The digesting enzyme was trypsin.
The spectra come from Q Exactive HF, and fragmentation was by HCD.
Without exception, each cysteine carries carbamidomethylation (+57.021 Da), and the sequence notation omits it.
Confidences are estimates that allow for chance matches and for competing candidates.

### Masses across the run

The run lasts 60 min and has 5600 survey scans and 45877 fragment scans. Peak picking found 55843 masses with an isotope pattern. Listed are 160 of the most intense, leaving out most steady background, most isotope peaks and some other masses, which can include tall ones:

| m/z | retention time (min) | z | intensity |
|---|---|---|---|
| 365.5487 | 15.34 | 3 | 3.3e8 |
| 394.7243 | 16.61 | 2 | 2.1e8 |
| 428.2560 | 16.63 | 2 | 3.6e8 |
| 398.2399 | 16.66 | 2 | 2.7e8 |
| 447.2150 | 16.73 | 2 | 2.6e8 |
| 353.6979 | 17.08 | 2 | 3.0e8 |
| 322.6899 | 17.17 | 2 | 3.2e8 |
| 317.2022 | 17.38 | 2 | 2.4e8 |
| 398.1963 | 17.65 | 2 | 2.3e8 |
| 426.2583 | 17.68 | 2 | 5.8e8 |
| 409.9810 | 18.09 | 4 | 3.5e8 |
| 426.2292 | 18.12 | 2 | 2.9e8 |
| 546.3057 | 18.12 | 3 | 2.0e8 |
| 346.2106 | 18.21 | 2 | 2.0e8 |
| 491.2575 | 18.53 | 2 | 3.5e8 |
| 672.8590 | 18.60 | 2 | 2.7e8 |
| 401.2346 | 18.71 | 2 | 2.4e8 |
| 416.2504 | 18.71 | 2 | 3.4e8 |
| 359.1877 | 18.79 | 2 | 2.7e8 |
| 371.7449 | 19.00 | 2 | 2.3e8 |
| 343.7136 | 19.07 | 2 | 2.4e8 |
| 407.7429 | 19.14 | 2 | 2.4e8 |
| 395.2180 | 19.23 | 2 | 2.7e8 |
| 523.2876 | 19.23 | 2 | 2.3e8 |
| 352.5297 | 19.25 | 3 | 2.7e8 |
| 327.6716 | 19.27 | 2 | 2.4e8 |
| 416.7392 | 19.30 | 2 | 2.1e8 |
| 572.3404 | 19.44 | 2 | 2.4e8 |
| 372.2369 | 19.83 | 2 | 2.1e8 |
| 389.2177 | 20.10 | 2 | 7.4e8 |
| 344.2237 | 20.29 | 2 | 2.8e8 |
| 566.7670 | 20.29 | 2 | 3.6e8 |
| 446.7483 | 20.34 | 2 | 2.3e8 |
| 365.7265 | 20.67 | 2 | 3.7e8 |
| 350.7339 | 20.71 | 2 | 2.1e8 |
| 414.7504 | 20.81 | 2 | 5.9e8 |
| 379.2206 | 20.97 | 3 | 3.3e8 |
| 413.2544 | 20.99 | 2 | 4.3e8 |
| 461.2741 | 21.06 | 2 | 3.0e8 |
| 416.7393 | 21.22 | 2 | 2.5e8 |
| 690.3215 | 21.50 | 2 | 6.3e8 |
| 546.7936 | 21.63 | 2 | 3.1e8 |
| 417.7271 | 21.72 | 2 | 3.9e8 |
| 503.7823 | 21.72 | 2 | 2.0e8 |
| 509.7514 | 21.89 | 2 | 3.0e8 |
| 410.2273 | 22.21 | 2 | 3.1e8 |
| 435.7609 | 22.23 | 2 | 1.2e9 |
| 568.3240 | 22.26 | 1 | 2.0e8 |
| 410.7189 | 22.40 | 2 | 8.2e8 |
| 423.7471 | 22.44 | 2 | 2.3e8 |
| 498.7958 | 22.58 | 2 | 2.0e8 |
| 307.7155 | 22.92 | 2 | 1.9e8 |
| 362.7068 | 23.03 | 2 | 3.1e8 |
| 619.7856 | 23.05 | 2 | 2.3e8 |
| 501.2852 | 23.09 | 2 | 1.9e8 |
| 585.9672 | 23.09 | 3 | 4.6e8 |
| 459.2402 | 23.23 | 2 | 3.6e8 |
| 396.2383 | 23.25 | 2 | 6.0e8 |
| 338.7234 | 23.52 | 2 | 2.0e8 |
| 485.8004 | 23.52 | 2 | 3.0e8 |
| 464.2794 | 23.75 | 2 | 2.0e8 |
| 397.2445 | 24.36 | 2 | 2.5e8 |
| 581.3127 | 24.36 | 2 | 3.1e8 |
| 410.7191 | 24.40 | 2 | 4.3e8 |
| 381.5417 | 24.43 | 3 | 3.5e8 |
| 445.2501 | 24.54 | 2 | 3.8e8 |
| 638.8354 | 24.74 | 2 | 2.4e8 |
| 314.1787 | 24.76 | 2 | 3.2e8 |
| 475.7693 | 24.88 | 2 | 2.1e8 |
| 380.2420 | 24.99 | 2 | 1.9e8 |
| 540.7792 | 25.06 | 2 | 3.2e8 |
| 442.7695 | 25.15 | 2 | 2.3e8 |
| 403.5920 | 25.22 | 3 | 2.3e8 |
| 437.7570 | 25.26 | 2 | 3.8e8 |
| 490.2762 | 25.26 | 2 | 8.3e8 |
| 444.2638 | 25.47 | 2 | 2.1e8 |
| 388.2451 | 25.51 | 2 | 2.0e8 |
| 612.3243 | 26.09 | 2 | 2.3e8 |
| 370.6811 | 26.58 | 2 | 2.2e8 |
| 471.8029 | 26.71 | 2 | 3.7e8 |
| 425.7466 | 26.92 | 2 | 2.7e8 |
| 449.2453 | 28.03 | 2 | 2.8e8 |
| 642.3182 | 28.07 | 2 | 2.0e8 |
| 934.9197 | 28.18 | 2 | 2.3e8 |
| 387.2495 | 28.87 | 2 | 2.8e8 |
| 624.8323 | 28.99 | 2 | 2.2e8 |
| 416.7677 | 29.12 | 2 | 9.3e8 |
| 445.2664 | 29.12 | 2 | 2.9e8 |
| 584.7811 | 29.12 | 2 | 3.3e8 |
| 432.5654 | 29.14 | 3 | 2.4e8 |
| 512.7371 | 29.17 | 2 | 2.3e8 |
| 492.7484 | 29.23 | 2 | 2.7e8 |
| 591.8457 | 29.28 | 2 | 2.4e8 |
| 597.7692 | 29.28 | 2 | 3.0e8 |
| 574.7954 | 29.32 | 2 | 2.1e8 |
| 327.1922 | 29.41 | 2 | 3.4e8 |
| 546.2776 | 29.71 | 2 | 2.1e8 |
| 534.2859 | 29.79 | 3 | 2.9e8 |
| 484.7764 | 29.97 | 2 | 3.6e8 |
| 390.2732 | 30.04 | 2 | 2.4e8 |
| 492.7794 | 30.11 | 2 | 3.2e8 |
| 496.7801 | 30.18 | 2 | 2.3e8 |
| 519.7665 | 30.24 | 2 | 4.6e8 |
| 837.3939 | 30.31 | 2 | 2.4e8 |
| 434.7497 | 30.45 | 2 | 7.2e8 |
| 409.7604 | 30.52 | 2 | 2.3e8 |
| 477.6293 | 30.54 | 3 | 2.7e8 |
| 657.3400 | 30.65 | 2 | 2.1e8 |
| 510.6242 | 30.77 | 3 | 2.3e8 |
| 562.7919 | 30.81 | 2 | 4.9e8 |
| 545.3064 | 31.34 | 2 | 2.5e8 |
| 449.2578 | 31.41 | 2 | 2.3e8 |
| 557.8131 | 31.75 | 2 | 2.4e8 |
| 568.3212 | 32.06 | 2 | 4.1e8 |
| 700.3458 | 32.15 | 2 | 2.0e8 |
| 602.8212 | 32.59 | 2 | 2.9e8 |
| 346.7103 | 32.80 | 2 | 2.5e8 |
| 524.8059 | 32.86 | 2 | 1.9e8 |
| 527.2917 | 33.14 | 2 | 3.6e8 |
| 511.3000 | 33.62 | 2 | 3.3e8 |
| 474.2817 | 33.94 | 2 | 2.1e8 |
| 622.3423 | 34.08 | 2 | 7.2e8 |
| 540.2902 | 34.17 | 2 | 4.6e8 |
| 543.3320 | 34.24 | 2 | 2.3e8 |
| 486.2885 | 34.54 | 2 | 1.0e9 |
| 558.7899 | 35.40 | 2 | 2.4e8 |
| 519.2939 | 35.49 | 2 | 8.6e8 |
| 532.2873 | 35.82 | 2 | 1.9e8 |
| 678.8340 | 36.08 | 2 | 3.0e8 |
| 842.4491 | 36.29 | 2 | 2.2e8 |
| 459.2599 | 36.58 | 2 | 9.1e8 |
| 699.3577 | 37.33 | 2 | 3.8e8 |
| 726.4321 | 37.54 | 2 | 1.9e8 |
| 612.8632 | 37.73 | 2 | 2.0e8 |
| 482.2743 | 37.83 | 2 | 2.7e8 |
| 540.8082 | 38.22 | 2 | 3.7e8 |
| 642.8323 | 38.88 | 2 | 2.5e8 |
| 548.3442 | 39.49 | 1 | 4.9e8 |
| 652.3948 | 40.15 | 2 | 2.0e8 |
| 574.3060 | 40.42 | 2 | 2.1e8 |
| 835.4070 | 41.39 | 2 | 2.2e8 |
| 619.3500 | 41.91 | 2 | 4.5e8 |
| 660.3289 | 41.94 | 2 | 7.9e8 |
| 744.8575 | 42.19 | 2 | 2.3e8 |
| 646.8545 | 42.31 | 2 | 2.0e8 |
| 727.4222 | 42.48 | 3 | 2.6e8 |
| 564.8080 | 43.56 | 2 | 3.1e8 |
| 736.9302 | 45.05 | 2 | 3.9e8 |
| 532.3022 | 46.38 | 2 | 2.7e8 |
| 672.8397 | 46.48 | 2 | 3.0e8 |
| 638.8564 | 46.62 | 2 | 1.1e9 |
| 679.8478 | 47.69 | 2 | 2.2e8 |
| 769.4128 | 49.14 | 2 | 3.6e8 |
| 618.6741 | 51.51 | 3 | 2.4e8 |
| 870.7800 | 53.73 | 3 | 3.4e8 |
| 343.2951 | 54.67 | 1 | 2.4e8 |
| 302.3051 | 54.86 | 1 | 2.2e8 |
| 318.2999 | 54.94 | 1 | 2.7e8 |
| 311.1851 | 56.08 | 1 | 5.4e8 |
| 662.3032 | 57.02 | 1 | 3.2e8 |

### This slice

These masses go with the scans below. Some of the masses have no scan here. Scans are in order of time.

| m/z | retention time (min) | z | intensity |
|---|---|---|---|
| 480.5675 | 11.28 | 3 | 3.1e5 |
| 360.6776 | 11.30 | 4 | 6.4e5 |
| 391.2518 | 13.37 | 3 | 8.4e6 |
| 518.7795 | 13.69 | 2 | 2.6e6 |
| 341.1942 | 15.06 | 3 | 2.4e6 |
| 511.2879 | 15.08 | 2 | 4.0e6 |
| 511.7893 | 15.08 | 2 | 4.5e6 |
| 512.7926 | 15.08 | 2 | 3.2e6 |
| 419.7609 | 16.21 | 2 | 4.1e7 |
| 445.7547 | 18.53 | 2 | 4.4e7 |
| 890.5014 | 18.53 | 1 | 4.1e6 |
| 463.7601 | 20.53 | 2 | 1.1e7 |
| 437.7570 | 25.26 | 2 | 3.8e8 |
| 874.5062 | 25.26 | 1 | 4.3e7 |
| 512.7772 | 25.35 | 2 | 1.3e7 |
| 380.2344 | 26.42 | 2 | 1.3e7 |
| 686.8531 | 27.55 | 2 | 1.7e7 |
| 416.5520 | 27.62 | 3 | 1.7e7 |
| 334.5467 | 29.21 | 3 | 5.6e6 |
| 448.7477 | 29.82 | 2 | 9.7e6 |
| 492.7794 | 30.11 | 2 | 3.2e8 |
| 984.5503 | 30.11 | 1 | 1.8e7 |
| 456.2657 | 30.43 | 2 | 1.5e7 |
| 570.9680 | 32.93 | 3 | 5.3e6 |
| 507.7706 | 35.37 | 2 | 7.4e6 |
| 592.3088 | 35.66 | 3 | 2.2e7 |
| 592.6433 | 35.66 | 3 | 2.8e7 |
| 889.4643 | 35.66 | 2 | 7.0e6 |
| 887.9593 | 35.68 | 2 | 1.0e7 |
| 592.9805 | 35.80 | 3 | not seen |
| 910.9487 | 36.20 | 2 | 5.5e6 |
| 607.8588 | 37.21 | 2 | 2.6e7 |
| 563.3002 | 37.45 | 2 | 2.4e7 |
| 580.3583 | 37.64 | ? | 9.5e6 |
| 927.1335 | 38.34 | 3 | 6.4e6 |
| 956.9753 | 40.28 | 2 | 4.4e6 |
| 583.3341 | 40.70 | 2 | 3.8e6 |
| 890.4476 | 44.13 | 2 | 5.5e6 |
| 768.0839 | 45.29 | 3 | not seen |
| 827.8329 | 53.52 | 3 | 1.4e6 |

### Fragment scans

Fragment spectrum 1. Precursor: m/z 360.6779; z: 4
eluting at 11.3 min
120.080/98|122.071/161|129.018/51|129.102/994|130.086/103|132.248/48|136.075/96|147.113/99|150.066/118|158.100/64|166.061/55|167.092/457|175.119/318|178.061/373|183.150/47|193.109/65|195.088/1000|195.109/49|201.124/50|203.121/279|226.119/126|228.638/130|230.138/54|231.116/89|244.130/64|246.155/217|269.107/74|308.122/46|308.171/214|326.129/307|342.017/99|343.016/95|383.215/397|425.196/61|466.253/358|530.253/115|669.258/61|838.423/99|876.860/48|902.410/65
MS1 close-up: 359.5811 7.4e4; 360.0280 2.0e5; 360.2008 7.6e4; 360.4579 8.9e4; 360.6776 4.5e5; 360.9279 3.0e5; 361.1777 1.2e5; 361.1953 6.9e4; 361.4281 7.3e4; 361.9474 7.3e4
First choice: LGHMVEDKM(ox)HAR
How sure: 0.98
Fragment ions: {"175.119": "y1", "246.155": "y2", "383.215": "y3", "530.253": "y4", "902.410": "y7", "308.171": "b3", "466.253": "y4-CH4SO"}

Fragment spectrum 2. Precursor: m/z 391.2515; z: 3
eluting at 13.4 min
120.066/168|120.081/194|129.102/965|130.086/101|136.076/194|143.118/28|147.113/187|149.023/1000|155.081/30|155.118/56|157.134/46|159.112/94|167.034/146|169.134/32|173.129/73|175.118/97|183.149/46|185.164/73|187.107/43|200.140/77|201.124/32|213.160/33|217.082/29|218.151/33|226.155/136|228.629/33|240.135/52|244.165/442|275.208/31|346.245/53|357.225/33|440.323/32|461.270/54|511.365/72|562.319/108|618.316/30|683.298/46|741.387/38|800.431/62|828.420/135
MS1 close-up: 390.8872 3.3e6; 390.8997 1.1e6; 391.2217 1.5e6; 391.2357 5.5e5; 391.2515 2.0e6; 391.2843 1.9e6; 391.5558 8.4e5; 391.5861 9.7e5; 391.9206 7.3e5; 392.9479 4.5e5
First choice: KVIVAVTDAKK
How sure: 0.90
Fragment ions: {"147.113": "y1", "275.208": "y2", "346.245": "y3", "461.270": "y4", "562.319": "y5", "440.323": "b4", "511.365": "b5", "129.102": "y1-H2O", "130.086": "y1-NH3"}

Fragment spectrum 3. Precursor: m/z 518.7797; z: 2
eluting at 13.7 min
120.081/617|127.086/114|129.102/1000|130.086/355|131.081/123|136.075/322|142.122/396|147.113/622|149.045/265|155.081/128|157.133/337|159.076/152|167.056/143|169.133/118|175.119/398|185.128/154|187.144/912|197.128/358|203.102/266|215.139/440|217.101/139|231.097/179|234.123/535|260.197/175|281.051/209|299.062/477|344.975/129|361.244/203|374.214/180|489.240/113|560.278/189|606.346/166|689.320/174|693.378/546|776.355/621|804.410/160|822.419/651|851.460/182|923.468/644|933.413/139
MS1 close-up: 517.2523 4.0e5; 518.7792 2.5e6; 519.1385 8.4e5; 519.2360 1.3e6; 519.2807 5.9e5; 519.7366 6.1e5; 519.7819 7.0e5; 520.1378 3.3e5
First choice: ITESSSATLK
How sure: 0.99
Fragment ions: {"147.113": "y1", "260.197": "y2", "361.244": "y3", "606.346": "y6", "693.378": "y7", "822.419": "y8", "923.468": "y9", "215.139": "b2", "129.102": "y1-H2O", "130.086": "y1-NH3", "804.410": "y8-H2O", "197.128": "b2-H2O", "187.144": "a2", "131.081": "SA-CO internal", "159.076": "SA internal", "203.102": "TE-CO internal", "231.097": "TE internal"}
Apparently also in the isolation window: NFSEADAQR (2+), giving y1 175.119, y3 374.214, y4 489.240, y5 560.278, y6 689.320, y7 776.355

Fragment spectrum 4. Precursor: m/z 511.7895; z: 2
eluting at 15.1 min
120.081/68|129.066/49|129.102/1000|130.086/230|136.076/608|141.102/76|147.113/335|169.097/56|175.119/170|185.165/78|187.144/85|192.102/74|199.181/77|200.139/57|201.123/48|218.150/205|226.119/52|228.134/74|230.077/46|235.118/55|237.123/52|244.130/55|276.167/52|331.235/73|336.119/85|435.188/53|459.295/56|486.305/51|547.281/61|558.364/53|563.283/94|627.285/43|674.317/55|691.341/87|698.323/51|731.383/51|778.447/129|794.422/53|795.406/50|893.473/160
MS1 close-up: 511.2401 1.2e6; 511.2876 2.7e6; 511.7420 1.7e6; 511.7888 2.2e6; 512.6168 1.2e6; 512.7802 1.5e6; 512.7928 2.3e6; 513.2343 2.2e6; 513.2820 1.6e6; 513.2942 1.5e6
First choice: KDGYVQIAK via the M+1 peak
How sure: 0.99
Fragment ions: {"147.113": "y1", "218.150": "y2", "331.235": "y3", "459.295": "y4", "558.364": "y5", "778.447": "y7", "893.473": "y8", "244.130": "b2", "563.283": "b5", "691.341": "b6", "129.102": "y1-H2O", "130.086": "y1-NH3", "200.139": "y2-H2O", "201.123": "y2-NH3", "226.119": "b2-H2O", "674.317": "b6-NH3", "228.134": "VQ internal", "336.119": "DGY internal", "435.188": "DGYV internal", "136.076": "imm Y"}

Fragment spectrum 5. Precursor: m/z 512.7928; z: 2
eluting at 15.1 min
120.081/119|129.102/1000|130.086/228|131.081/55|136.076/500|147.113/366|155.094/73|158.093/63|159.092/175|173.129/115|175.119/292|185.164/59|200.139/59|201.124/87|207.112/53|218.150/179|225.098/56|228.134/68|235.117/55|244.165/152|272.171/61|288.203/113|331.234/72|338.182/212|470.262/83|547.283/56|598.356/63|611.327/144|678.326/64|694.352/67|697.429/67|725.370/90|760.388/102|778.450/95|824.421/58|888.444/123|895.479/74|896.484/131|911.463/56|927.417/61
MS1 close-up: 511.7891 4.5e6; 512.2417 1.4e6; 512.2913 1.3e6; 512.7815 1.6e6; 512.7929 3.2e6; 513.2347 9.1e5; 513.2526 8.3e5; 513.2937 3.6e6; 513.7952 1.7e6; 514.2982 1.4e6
First choice: KDGYVQIAK via the M+3 peak
How sure: 0.99
Fragment ions: {"147.113": "y1", "218.150": "y2", "331.234": "y3", "778.450": "y7", "129.102": "y1-H2O", "130.086": "y1-NH3", "200.139": "y2-H2O", "201.124": "y2-NH3", "136.076": "imm Y"}

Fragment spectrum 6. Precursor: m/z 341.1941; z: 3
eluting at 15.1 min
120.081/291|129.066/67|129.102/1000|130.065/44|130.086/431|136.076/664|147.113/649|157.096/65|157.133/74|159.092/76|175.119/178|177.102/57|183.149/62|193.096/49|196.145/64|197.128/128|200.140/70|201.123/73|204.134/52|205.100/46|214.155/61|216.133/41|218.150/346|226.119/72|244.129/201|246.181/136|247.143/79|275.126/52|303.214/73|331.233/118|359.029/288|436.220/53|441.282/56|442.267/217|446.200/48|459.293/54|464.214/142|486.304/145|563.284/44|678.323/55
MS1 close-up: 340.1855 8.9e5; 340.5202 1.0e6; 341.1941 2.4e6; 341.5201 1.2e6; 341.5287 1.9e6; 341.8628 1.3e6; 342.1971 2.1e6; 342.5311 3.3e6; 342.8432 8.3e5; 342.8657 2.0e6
First choice: KDGYVQIAK
How sure: 0.99
Fragment ions: {"147.113": "y1", "218.150": "y2", "331.233": "y3", "459.293": "y4", "244.129": "b2", "464.214": "b4", "563.284": "b5", "129.102": "y1-H2O", "130.086": "y1-NH3", "200.140": "y2-H2O", "201.123": "y2-NH3", "441.282": "y4-H2O", "442.267": "y4-NH3", "226.119": "b2-H2O", "446.200": "b4-H2O", "216.133": "a2", "436.220": "a4", "136.076": "imm Y"}

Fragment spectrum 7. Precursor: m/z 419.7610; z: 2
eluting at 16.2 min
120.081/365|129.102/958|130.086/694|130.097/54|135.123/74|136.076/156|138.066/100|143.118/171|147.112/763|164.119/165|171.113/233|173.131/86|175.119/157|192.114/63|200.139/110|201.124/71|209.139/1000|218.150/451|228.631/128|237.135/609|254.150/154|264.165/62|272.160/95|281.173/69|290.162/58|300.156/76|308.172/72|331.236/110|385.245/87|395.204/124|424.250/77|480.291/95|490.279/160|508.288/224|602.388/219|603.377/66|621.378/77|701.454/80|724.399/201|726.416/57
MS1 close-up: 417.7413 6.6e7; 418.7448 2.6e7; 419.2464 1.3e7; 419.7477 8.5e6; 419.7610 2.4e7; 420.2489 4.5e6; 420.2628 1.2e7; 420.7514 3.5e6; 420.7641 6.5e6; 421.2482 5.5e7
First choice: HVASLLAK
How sure: 0.99
Fragment ions: {"147.112": "y1", "218.150": "y2", "331.236": "y3", "602.388": "y6", "701.454": "y7", "237.135": "b2", "308.172": "b3", "395.204": "b4", "508.288": "b5", "621.378": "b6", "129.102": "y1-H2O", "130.086": "y1-NH3", "200.139": "y2-H2O", "201.124": "y2-NH3", "290.162": "b3-H2O", "490.279": "b5-H2O", "209.139": "a2", "480.291": "a5", "143.118": "VA-CO internal", "171.113": "VA internal", "254.150": "ASL-H2O internal", "272.160": "ASL internal", "385.245": "ASLL internal"}

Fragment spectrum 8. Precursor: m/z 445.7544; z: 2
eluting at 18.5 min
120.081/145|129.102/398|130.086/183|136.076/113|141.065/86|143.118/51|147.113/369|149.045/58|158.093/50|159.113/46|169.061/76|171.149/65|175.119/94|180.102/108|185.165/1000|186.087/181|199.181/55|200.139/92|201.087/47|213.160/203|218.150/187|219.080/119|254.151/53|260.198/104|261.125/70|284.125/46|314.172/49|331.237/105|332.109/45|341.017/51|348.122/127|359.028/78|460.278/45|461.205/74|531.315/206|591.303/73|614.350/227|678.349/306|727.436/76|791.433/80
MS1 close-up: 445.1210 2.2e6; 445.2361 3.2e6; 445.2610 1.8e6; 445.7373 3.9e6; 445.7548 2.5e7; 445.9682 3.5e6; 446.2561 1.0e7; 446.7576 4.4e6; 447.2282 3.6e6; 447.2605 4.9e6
First choice: VLM(ox)AELAK
How sure: 0.99
Fragment ions: {"147.113": "y1", "218.150": "y2", "331.237": "y3", "460.278": "y4", "531.315": "y5", "678.349": "y6", "791.433": "y7", "213.160": "b2", "129.102": "y1-H2O", "130.086": "y1-NH3", "200.139": "y2-H2O", "614.350": "y6-CH4SO", "727.436": "y7-CH4SO", "185.165": "a2", "201.087": "AE internal", "219.080": "M(ox)A internal", "261.125": "LM(ox) internal", "314.172": "AEL internal", "348.122": "M(ox)AE internal", "461.205": "LM(ox)AE internal"}

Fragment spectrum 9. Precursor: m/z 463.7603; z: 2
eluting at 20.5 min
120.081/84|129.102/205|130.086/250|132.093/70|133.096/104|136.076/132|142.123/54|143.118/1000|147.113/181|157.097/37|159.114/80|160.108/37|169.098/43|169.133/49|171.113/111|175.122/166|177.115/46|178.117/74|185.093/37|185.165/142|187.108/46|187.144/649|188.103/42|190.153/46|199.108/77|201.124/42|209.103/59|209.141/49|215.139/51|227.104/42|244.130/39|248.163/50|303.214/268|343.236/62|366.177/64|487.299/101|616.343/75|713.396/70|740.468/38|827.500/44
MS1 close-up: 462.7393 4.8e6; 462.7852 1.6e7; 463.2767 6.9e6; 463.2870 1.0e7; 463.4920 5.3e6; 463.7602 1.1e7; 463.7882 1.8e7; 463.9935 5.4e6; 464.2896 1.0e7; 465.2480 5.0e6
First choice: LHLDMGIK
How sure: 0.30
Alternatives: TTRKEYK via the M+1 peak - 0.25; another sequence or form - 0.45
Another sequence also explains some of the peaks.
Fragment ions (best match): {"147.113": "y1", "129.102": "y1-H2O", "130.086": "y1-NH3"}

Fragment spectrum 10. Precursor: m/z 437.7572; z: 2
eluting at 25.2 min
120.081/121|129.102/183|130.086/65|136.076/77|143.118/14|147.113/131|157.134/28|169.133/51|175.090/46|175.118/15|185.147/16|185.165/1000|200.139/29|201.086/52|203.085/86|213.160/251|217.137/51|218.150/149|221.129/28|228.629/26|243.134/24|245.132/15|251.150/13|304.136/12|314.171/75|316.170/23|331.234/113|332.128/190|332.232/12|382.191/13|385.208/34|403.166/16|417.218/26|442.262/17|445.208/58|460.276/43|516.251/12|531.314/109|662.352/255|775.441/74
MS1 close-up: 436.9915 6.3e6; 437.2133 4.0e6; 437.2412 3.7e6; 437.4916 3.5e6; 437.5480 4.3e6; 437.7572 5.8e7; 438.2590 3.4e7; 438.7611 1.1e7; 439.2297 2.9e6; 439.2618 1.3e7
Compared with scan 8, this peptide measures about 15.99 Da lighter. The peaks in common include that scan's b2, y1, y2, y3, y4 and y5. Moved by the same mass: scan 8's y6 to 662.352, y7 to 775.441.
First choice: VLMAELAK
How sure: 0.99
Fragment ions: {"147.113": "y1", "218.150": "y2", "331.234": "y3", "460.276": "y4", "531.314": "y5", "662.352": "y6", "775.441": "y7", "213.160": "b2", "129.102": "y1-H2O", "130.086": "y1-NH3", "200.139": "y2-H2O", "442.262": "y4-H2O", "185.165": "a2", "175.090": "MA-CO internal", "201.086": "AE internal", "203.085": "MA internal", "217.137": "LM-CO internal", "243.134": "EL internal", "245.132": "LM internal", "314.171": "AEL internal", "316.170": "LMA internal", "332.128": "MAE internal", "385.208": "AELA internal", "445.208": "LMAE internal"}

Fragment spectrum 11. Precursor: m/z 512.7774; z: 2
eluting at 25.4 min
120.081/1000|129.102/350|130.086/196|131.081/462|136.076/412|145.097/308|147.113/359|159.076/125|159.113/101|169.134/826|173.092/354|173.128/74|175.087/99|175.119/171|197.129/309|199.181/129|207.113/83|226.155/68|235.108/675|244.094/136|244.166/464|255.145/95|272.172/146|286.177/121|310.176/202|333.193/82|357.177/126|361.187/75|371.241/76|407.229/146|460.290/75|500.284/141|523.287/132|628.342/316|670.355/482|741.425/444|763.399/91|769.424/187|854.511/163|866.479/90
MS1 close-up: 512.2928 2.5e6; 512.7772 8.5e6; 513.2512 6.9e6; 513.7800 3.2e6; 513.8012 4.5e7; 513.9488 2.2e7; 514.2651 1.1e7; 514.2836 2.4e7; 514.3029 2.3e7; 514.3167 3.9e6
First choice: SAPVFGGVYK
How sure: 0.98
Fragment ions: {"147.113": "y1", "310.176": "y2", "523.287": "y5", "670.355": "y6", "769.424": "y7", "866.479": "y8", "159.076": "b2", "129.102": "y1-H2O", "130.086": "y1-NH3", "131.081": "a2", "361.187": "VFGG internal", "120.081": "imm F", "136.076": "imm Y"}

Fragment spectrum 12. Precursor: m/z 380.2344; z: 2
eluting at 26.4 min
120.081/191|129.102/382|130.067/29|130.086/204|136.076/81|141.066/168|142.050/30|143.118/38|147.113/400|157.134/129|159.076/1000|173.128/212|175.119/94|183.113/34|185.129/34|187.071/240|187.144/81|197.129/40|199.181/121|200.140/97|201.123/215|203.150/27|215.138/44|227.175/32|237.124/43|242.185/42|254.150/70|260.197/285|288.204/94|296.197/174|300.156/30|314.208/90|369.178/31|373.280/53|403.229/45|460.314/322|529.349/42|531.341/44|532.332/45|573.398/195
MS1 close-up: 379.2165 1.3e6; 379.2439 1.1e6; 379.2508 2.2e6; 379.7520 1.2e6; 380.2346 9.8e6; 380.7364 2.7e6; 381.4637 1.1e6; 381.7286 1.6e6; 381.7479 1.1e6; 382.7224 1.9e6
First choice: DAISLIK
How sure: 0.70
Alternatives: DAISILK - 0.15; another sequence or form - 0.15
The I/L forms fit the peaks equally well.
Fragment ions (best match): {"147.113": "y1", "260.197": "y2", "373.280": "y3", "460.314": "y4", "573.398": "y5", "187.071": "b2", "300.156": "b3", "129.102": "y1-H2O", "130.086": "y1-NH3", "242.185": "y2-H2O", "314.208": "y6-NH3++", "369.178": "b4-H2O", "159.076": "a2", "157.134": "AI-CO internal", "173.128": "IS-CO internal", "183.113": "IS-H2O internal", "185.129": "AI internal", "199.181": "LI-CO internal", "201.123": "IS internal", "227.175": "LI internal"}

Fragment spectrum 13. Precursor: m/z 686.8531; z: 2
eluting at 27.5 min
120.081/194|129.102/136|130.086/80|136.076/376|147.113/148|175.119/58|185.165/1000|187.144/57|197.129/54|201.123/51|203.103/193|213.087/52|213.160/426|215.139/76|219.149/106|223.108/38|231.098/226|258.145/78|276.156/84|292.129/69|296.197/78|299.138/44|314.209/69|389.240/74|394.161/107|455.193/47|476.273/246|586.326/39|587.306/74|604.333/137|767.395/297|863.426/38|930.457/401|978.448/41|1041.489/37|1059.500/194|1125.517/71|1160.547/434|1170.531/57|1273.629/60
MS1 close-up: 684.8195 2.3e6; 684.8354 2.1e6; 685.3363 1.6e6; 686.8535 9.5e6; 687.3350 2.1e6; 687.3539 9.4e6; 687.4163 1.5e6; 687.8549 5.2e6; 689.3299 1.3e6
First choice: VLTEYYQSLEK
How sure: 0.99
Fragment ions: {"147.113": "y1", "276.156": "y2", "389.240": "y3", "476.273": "y4", "604.333": "y5", "767.395": "y6", "930.457": "y7", "1059.500": "y8", "1160.547": "y9", "1273.629": "y10", "213.160": "b2", "314.209": "b3", "129.102": "y1-H2O", "130.086": "y1-NH3", "258.145": "y2-H2O", "586.326": "y5-H2O", "587.306": "y5-NH3", "1041.489": "y8-H2O", "296.197": "b3-H2O", "185.165": "a2", "187.144": "LT-CO internal", "197.129": "LT-H2O internal", "201.123": "SL internal", "203.103": "TE-CO internal", "213.087": "TE-H2O internal", "215.139": "LT internal", "231.098": "TE internal", "292.129": "YQ internal", "394.161": "TEY internal", "455.193": "YYQ internal", "136.076": "imm Y"}

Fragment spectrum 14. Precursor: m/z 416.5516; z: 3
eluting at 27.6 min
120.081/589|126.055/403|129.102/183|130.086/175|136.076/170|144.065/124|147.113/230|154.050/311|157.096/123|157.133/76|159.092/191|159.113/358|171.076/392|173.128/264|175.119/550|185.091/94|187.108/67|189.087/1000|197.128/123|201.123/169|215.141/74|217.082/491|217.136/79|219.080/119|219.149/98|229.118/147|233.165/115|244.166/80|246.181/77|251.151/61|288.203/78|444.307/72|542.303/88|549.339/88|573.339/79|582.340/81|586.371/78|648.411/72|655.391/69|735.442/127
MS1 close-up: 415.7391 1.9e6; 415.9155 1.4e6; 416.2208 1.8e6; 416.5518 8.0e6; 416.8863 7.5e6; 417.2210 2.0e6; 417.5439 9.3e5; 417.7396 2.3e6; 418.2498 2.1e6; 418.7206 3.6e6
First choice: SEIDMLDIRR
How sure: 0.90
Fragment ions: {"175.119": "y1", "444.307": "y3", "217.082": "b2", "542.303": "y4-NH3", "655.391": "y5-NH3", "189.087": "a2"}

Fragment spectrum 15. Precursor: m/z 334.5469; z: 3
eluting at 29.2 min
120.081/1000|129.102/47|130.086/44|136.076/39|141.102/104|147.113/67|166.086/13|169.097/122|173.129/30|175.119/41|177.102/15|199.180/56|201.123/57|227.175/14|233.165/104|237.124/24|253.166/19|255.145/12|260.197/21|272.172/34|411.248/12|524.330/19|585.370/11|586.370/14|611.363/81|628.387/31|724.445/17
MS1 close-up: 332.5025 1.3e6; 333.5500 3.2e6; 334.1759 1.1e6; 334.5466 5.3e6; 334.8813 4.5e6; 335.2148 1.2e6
First choice: FLLSLRPR
How sure: 0.90
Fragment ions: {"175.119": "y1", "272.172": "y2", "628.387": "y5", "255.145": "y2-NH3", "411.248": "y3-NH3", "524.330": "y4-NH3", "611.363": "y5-NH3", "724.445": "y6-NH3", "233.165": "a2", "173.129": "LS-CO internal", "199.180": "LL-CO internal", "201.123": "LS internal", "227.175": "LL internal", "120.081": "imm F"}

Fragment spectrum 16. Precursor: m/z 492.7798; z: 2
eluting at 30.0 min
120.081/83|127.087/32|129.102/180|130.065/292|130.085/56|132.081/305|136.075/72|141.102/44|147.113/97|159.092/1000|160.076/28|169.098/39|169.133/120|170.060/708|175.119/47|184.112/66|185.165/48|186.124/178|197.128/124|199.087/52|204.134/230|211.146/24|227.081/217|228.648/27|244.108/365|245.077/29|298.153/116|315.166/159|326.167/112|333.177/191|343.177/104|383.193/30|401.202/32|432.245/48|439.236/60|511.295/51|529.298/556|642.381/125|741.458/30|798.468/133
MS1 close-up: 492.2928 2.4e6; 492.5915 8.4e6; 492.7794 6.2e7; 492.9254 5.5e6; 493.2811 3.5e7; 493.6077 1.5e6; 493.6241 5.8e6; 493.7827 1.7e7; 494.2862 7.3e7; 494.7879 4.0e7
First choice: WGVIPVEGK
How sure: 0.99
Fragment ions: {"147.113": "y1", "204.134": "y2", "333.177": "y3", "432.245": "y4", "529.298": "y5", "642.381": "y6", "741.458": "y7", "798.468": "y8", "244.108": "b2", "343.177": "b3", "129.102": "y1-H2O", "130.085": "y1-NH3", "186.124": "y2-H2O", "315.166": "y3-H2O", "169.133": "PV-CO internal", "197.128": "PV internal", "211.146": "IP internal", "383.193": "PVEG internal", "159.092": "imm W"}

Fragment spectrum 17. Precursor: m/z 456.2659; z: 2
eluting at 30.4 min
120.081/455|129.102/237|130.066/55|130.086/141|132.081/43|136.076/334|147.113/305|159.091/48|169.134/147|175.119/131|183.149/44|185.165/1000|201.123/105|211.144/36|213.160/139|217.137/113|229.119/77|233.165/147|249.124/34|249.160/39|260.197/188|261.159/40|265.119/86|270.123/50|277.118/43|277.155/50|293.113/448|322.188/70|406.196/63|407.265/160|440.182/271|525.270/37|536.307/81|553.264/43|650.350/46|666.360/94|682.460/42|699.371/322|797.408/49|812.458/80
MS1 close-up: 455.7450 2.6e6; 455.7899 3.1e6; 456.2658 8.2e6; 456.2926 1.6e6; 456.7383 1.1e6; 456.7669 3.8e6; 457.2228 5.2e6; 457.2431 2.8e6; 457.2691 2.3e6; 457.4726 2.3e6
First choice: VIYEFIK
How sure: 0.98
Fragment ions: {"147.113": "y1", "260.197": "y2", "407.265": "y3", "536.307": "y4", "699.371": "y5", "812.458": "y6", "213.160": "b2", "129.102": "y1-H2O", "130.086": "y1-NH3", "185.165": "a2", "233.165": "FI-CO internal", "249.124": "EF-CO internal", "249.160": "IY-CO internal", "261.159": "FI internal", "265.119": "YE-CO internal", "277.118": "EF internal", "277.155": "IY internal", "293.113": "YE internal", "406.196": "IYE internal", "440.182": "YEF internal", "553.264": "IYEF internal", "120.081": "imm F", "136.076": "imm Y"}

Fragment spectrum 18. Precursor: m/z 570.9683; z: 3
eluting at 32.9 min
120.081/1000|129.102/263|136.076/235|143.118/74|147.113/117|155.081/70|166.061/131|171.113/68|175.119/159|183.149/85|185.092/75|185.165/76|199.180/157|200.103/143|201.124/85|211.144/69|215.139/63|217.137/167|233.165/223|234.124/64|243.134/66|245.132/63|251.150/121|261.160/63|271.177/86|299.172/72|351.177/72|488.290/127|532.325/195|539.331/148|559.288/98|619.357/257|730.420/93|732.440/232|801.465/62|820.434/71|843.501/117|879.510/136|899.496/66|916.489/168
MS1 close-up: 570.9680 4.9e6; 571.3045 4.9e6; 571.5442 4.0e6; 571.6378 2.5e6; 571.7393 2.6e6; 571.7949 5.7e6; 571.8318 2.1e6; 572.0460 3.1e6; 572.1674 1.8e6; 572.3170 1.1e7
First choice: IHAGHANMFLSPIFR
How sure: 0.99
Fragment ions: {"175.119": "y1", "532.325": "y4", "619.357": "y5", "732.440": "y6", "879.510": "y7", "251.150": "b2", "351.177": "b7++", "120.081": "imm F"}

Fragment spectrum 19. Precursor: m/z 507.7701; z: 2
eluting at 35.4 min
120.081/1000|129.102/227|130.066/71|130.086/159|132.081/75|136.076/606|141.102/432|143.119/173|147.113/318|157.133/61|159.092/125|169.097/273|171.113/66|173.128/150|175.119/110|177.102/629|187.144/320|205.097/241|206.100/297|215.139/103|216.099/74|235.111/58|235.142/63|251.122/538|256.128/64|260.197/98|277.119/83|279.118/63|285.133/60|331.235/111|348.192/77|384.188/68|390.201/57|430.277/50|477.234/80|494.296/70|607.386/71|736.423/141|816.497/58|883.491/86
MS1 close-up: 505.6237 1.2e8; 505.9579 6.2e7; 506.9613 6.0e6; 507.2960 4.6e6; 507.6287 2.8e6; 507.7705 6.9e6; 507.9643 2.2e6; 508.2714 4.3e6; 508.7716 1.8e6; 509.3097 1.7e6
First choice: MFELYAIK
How sure: 0.99
Fragment ions: {"147.113": "y1", "260.197": "y2", "331.235": "y3", "494.296": "y4", "607.386": "y5", "736.423": "y6", "883.491": "y7", "279.118": "b2", "129.102": "y1-H2O", "130.086": "y1-NH3", "251.122": "a2", "277.119": "FE internal", "348.192": "LYA internal", "390.201": "FEL internal", "477.234": "ELYA internal", "120.081": "imm F", "136.076": "imm Y"}

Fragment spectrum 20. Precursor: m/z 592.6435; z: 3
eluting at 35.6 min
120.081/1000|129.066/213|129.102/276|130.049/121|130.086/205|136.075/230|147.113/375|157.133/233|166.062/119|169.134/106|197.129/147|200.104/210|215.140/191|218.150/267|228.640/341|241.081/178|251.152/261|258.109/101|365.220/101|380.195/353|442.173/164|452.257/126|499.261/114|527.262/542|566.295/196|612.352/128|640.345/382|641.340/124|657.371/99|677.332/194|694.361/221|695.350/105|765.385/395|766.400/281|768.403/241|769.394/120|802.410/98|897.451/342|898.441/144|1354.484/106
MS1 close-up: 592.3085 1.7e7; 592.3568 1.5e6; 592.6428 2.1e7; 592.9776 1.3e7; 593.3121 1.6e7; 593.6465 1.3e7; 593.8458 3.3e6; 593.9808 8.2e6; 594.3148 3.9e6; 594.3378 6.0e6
First choice: IHEFLQELAQNSFAK via the M+1 peak
How sure: 0.99
Fragment ions: {"147.113": "y1", "218.150": "y2", "365.220": "y3", "452.257": "y4", "566.295": "y5", "694.361": "y6", "765.385": "y7", "251.152": "b2", "380.195": "b3", "527.262": "b4", "640.345": "b5", "768.403": "b6", "897.451": "b7", "129.102": "y1-H2O", "130.086": "y1-NH3", "677.332": "y6-NH3", "612.352": "a5", "200.104": "AQ internal", "258.109": "QE internal", "120.081": "imm F"}

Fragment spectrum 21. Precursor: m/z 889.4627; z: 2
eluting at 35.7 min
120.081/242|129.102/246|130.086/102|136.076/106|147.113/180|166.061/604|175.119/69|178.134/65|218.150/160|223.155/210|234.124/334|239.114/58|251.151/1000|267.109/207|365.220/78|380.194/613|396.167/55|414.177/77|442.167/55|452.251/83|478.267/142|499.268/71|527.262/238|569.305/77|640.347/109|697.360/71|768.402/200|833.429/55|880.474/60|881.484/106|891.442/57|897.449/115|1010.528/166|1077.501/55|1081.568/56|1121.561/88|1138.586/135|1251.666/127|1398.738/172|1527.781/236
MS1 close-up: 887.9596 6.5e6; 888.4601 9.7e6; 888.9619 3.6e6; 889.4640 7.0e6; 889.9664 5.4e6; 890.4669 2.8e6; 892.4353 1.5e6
First choice: IHEFLQELAQNSFAK via the M+3 peak
How sure: 0.98
Fragment ions: {"147.113": "y1", "218.150": "y2", "365.220": "y3", "452.251": "y4", "251.151": "b2", "380.194": "b3", "527.262": "b4", "640.347": "b5", "768.402": "b6", "897.449": "b7", "1010.528": "b8", "1081.568": "b9", "129.102": "y1-H2O", "130.086": "y1-NH3", "223.155": "a2", "499.268": "a4", "239.114": "HE-CO internal", "267.109": "HE internal", "396.167": "HEF-H2O internal", "414.177": "HEF internal", "120.081": "imm F"}

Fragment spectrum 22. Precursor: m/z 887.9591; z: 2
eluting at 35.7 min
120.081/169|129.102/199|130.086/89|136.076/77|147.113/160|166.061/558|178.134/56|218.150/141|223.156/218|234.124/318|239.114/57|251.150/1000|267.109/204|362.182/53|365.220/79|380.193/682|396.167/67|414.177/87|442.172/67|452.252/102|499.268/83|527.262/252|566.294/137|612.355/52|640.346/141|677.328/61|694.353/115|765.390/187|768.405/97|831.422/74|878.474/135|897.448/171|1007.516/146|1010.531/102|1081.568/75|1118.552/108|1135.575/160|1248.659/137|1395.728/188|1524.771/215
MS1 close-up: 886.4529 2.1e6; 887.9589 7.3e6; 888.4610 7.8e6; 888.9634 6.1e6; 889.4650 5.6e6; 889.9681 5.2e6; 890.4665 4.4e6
First choice: IHEFLQELAQNSFAK
How sure: 0.99
Fragment ions: {"147.113": "y1", "218.150": "y2", "365.220": "y3", "452.252": "y4", "566.294": "y5", "694.353": "y6", "765.390": "y7", "878.474": "y8", "1007.516": "y9", "1135.575": "y10", "1248.659": "y11", "1395.728": "y12", "1524.771": "y13", "831.422": "y14++", "251.150": "b2", "380.193": "b3", "527.262": "b4", "640.346": "b5", "768.405": "b6", "897.448": "b7", "1010.531": "b8", "1081.568": "b9", "129.102": "y1-H2O", "130.086": "y1-NH3", "677.328": "y6-NH3", "1118.552": "y10-NH3", "362.182": "b3-H2O", "223.156": "a2", "499.268": "a4", "612.355": "a5", "239.114": "HE-CO internal", "267.109": "HE internal", "396.167": "HEF-H2O internal", "414.177": "HEF internal", "120.081": "imm F"}

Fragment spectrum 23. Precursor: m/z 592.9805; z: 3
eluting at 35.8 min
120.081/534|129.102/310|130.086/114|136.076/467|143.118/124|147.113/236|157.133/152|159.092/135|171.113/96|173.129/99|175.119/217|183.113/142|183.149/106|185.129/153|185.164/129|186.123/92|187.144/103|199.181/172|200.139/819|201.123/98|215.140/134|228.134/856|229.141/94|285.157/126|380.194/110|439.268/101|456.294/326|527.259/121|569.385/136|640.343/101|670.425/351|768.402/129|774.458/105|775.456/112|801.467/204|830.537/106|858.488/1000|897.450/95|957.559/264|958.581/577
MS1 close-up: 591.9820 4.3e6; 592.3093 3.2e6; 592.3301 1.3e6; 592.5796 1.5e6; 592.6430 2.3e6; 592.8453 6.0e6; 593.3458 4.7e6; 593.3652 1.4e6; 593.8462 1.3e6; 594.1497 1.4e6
First choice: IHEFLQELAQNSFAK via the M+2 peak
How sure: 0.98
Fragment ions: {"147.113": "y1", "183.113": "y3++", "380.194": "b3", "527.259": "b4", "640.343": "b5", "768.402": "b6", "897.450": "b7", "129.102": "y1-H2O", "130.086": "y1-NH3", "200.139": "y2-H2O", "201.123": "y2-NH3", "120.081": "imm F"}

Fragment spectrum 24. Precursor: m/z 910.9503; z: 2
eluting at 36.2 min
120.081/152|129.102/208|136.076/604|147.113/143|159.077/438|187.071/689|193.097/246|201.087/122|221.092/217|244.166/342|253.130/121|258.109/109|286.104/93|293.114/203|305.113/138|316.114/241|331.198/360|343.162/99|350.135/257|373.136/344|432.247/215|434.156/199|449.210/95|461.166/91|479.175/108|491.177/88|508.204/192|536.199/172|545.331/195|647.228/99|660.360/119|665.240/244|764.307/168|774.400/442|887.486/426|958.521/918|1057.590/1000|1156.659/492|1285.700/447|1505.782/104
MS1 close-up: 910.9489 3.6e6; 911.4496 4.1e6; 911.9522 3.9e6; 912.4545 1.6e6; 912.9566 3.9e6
First choice: DAEGYEVVAINDLTSPK
How sure: 0.99
Fragment ions: {"147.113": "y1", "244.166": "y2", "331.198": "y3", "432.247": "y4", "545.331": "y5", "660.360": "y6", "774.400": "y7", "887.486": "y8", "958.521": "y9", "1057.590": "y10", "1156.659": "y11", "1285.700": "y12", "1505.782": "y14", "187.071": "b2", "316.114": "b3", "373.136": "b4", "536.199": "b5", "665.240": "b6", "764.307": "b7", "129.102": "y1-H2O", "647.228": "b6-H2O", "159.077": "a2", "508.204": "a5", "193.097": "GY-CO internal", "201.087": "AE internal", "221.092": "GY internal", "258.109": "AEG internal", "293.114": "YE internal", "343.162": "IND internal", "350.135": "EGY internal", "479.175": "EGYE internal", "136.076": "imm Y"}

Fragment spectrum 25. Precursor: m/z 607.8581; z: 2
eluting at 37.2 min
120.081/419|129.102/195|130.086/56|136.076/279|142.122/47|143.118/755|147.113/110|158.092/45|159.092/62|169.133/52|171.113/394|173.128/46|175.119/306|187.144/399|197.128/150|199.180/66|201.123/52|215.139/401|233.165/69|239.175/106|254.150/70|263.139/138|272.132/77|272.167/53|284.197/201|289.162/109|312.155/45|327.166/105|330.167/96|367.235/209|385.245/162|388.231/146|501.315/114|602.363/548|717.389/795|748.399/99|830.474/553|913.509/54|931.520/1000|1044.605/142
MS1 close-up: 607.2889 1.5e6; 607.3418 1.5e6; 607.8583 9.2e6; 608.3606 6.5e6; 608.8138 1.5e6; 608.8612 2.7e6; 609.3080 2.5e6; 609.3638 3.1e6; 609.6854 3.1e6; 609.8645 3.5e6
First choice: no peptide assigned

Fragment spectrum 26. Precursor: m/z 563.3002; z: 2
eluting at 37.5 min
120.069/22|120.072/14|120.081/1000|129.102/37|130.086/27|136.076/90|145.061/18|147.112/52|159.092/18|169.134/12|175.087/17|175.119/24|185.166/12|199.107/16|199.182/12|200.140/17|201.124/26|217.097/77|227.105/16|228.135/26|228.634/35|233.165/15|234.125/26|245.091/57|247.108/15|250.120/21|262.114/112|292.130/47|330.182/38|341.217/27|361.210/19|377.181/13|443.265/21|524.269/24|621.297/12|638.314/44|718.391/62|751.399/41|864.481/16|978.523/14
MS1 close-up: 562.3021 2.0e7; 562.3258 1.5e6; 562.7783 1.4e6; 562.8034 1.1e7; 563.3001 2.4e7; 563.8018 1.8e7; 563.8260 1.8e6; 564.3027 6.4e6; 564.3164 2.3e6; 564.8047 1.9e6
First choice: FNLLNYVDK
How sure: 0.99
Fragment ions: {"147.112": "y1", "361.210": "y3", "524.269": "y4", "638.314": "y5", "751.399": "y6", "864.481": "y7", "978.523": "y8", "262.114": "b2", "129.102": "y1-H2O", "130.086": "y1-NH3", "245.091": "b2-NH3", "234.125": "a2", "200.140": "NL-CO internal", "228.135": "NL internal", "341.217": "NLL internal", "377.181": "NYV internal", "120.081": "imm F", "136.076": "imm Y"}

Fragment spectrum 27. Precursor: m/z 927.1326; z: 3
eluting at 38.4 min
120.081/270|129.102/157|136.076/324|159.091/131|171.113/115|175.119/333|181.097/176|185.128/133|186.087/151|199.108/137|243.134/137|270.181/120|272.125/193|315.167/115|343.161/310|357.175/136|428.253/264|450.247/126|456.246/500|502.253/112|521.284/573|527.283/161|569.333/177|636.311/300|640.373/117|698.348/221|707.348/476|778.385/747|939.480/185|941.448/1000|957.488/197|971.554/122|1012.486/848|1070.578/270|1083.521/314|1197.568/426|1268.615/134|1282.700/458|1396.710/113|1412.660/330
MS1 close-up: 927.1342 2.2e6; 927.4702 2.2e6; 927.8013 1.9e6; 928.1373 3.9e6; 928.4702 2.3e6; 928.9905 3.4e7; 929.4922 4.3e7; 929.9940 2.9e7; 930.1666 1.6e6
First choice: IADGVIATSELPTVGSANAAYAADAFQR
How sure: 0.99
Fragment ions: {"175.119": "y1", "450.247": "y3", "521.284": "y4", "636.311": "y5", "707.348": "y6", "778.385": "y7", "941.448": "y8", "1012.486": "y9", "1083.521": "y10", "1197.568": "y11", "1268.615": "y12", "1412.660": "y14", "185.128": "b2", "357.175": "b4", "456.246": "b5", "569.333": "b6", "640.373": "b7", "957.488": "b10", "1070.578": "b11", "939.480": "b10-H2O", "428.253": "a5", "171.113": "PT-CO internal", "181.097": "PT-H2O internal", "186.087": "AN internal", "199.108": "PT internal", "243.134": "EL internal", "270.181": "GVI internal", "272.125": "DGV internal", "315.167": "VGSA internal", "343.161": "ADGV internal", "120.081": "imm F", "136.076": "imm Y"}

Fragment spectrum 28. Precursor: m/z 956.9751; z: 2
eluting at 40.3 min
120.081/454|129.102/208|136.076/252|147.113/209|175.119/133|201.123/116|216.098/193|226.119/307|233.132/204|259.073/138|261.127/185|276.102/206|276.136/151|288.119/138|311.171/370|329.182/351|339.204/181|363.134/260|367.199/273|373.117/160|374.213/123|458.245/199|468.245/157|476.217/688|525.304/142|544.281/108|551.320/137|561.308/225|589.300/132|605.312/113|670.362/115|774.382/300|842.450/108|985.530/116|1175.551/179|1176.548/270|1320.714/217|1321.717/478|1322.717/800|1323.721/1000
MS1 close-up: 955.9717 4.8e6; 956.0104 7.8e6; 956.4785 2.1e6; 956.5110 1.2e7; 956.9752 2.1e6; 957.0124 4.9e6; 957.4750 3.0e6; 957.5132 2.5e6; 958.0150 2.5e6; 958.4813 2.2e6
First choice: AGFFLSIPSTDPAAVCEK via the M+3 peak
How sure: 0.40
Alternatives: another sequence or form - 0.60
Fragment ions: {"147.113": "y1", "774.382": "y7", "276.136": "b3", "129.102": "y1-H2O", "605.312": "b6-H2O", "120.081": "imm F"}

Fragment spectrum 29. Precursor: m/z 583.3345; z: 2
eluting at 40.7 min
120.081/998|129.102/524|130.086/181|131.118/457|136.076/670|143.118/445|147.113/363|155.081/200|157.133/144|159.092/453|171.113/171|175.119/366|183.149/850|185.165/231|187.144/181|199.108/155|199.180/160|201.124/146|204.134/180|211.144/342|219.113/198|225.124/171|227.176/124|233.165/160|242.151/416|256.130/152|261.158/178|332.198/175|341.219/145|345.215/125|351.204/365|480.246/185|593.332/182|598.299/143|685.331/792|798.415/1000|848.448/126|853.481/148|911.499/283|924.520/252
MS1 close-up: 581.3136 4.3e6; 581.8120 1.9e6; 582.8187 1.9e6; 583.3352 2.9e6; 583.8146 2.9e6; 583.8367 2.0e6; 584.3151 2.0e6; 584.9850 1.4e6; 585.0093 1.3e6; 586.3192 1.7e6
First choice: no reliable match
Some peaks fit a peptide that may have been co-isolated: TGPILSFFER (2+), giving y1 175.119, b3 256.130, y4 598.299, y5 685.331, y6 798.415, y7 911.499

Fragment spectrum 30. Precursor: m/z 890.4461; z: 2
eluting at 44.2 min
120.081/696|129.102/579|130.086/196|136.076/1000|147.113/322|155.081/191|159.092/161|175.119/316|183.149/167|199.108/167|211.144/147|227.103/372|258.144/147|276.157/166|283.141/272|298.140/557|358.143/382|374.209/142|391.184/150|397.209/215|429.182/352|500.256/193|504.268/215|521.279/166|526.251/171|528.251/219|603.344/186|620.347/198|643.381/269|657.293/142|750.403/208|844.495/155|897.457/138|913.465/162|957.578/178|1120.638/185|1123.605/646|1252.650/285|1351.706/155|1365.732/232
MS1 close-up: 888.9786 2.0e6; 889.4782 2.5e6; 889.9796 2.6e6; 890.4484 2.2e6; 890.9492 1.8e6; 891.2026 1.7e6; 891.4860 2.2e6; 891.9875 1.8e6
First choice: MPEAVEPLYFVIDEK
How sure: 0.99
Fragment ions: {"147.113": "y1", "276.157": "y2", "391.184": "y3", "504.268": "y4", "603.344": "y5", "750.403": "y6", "913.465": "y7", "1123.605": "y9", "1252.650": "y10", "1351.706": "y11", "358.143": "b3", "429.182": "b4", "528.251": "b5", "657.293": "b6", "129.102": "y1-H2O", "130.086": "y1-NH3", "258.144": "y2-H2O", "500.256": "a5", "183.149": "PL-CO internal", "199.108": "PE-CO internal", "211.144": "PL internal", "227.103": "PE internal", "298.140": "PEA internal", "374.209": "PLY internal", "397.209": "PEAV internal", "521.279": "PLYF internal", "526.251": "PEAVE internal", "620.347": "PLYFV internal", "120.081": "imm F", "136.076": "imm Y"}

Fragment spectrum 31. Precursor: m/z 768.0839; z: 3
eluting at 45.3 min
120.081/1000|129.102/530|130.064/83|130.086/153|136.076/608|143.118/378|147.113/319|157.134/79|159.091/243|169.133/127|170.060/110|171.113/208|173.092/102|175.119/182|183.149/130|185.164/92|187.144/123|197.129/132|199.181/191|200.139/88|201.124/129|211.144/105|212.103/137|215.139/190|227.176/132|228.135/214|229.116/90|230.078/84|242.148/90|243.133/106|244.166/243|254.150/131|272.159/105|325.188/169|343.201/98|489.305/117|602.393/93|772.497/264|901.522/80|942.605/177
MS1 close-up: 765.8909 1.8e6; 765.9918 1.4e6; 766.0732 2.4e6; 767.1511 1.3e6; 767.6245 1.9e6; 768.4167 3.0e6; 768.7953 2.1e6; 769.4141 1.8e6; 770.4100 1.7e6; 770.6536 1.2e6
First choice: GITAVSNNAGVDNFGLGLLLQTK
How sure: 0.90
Fragment ions: {"147.113": "y1", "489.305": "y4", "602.393": "y5", "772.497": "y7", "942.605": "y9", "171.113": "b2", "272.159": "b3", "343.201": "b4", "129.102": "y1-H2O", "130.086": "y1-NH3", "254.150": "b3-H2O", "325.188": "b4-H2O", "143.118": "a2", "244.166": "a3", "173.092": "TA internal", "187.144": "IT-CO internal", "197.129": "IT-H2O internal", "199.181": "LL-CO internal", "215.139": "IT internal", "227.176": "LL internal", "228.135": "AGV internal", "230.078": "DN internal", "120.081": "imm F"}

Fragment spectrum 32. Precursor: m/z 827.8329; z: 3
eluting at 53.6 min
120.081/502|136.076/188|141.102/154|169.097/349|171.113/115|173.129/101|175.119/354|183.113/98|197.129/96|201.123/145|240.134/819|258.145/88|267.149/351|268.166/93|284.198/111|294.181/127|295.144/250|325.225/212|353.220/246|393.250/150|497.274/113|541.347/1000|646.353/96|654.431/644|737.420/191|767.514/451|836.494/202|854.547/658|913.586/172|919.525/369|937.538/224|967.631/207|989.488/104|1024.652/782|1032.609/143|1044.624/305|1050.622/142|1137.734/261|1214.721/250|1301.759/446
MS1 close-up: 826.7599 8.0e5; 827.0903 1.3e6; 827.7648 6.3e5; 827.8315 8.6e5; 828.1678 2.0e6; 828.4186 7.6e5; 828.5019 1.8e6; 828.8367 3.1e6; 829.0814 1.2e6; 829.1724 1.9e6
First choice: FFPPVVTGSVVTIIGLSLLPVAVR
How sure: 0.90
Fragment ions: {"175.119": "y1", "541.347": "y5", "654.431": "y6", "767.514": "y7", "854.547": "y8", "967.631": "y9", "1024.652": "y10", "1137.734": "y11", "295.144": "b2", "267.149": "a2", "171.113": "IG internal", "173.129": "VT-CO internal", "183.113": "VT-H2O internal", "197.129": "PV internal", "201.123": "VT internal", "240.134": "VTG-H2O internal", "258.145": "VTG internal", "268.166": "PVA internal", "284.198": "IIG internal", "294.181": "PPV internal", "393.250": "PPVV internal", "120.081": "imm F"}

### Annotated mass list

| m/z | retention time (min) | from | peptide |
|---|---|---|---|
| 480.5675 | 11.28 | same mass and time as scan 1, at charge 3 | LGHMVEDKM(ox)HAR |
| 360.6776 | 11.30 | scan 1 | LGHMVEDKM(ox)HAR |
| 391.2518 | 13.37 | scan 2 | KVIVAVTDAKK |
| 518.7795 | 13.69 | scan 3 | ITESSSATLK |
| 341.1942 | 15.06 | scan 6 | KDGYVQIAK |
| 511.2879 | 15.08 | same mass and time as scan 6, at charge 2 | KDGYVQIAK |
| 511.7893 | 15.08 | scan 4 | KDGYVQIAK via the M+1 peak |
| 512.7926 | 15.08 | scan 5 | KDGYVQIAK via the M+3 peak |
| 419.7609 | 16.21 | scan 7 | HVASLLAK |
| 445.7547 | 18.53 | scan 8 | VLM(ox)AELAK |
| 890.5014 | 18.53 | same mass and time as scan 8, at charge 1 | VLM(ox)AELAK |
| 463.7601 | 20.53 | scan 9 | LHLDMGIK (only a guess) |
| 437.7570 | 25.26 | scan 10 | VLMAELAK |
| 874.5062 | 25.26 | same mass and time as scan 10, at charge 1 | VLMAELAK |
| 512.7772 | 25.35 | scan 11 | SAPVFGGVYK |
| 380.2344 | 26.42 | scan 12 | DAISLIK (I or L uncertain) |
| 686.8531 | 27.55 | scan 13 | VLTEYYQSLEK |
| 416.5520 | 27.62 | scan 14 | SEIDMLDIRR |
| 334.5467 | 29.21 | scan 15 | FLLSLRPR |
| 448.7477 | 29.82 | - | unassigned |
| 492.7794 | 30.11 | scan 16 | WGVIPVEGK |
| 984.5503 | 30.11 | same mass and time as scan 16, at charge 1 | WGVIPVEGK |
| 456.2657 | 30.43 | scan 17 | VIYEFIK |
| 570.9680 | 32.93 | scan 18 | IHAGHANMFLSPIFR |
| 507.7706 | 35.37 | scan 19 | MFELYAIK |
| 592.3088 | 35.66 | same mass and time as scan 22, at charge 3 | IHEFLQELAQNSFAK |
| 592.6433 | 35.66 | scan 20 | IHEFLQELAQNSFAK via the M+1 peak |
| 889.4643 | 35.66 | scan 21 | IHEFLQELAQNSFAK via the M+3 peak |
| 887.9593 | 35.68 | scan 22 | IHEFLQELAQNSFAK |
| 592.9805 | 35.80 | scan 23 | IHEFLQELAQNSFAK via the M+2 peak |
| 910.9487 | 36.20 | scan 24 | DAEGYEVVAINDLTSPK |
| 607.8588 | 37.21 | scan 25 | unassigned |
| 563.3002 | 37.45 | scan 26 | FNLLNYVDK |
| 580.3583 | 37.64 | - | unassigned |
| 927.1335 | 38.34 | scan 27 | IADGVIATSELPTVGSANAAYAADAFQR |
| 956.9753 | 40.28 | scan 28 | AGFFLSIPSTDPAAVCEK via the M+3 peak (only a guess) |
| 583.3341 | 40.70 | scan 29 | unassigned |
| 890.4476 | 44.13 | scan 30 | MPEAVEPLYFVIDEK |
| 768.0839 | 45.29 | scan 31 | GITAVSNNAGVDNFGLGLLLQTK |
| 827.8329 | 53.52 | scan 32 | FFPPVVTGSVVTIIGLSLLPVAVR |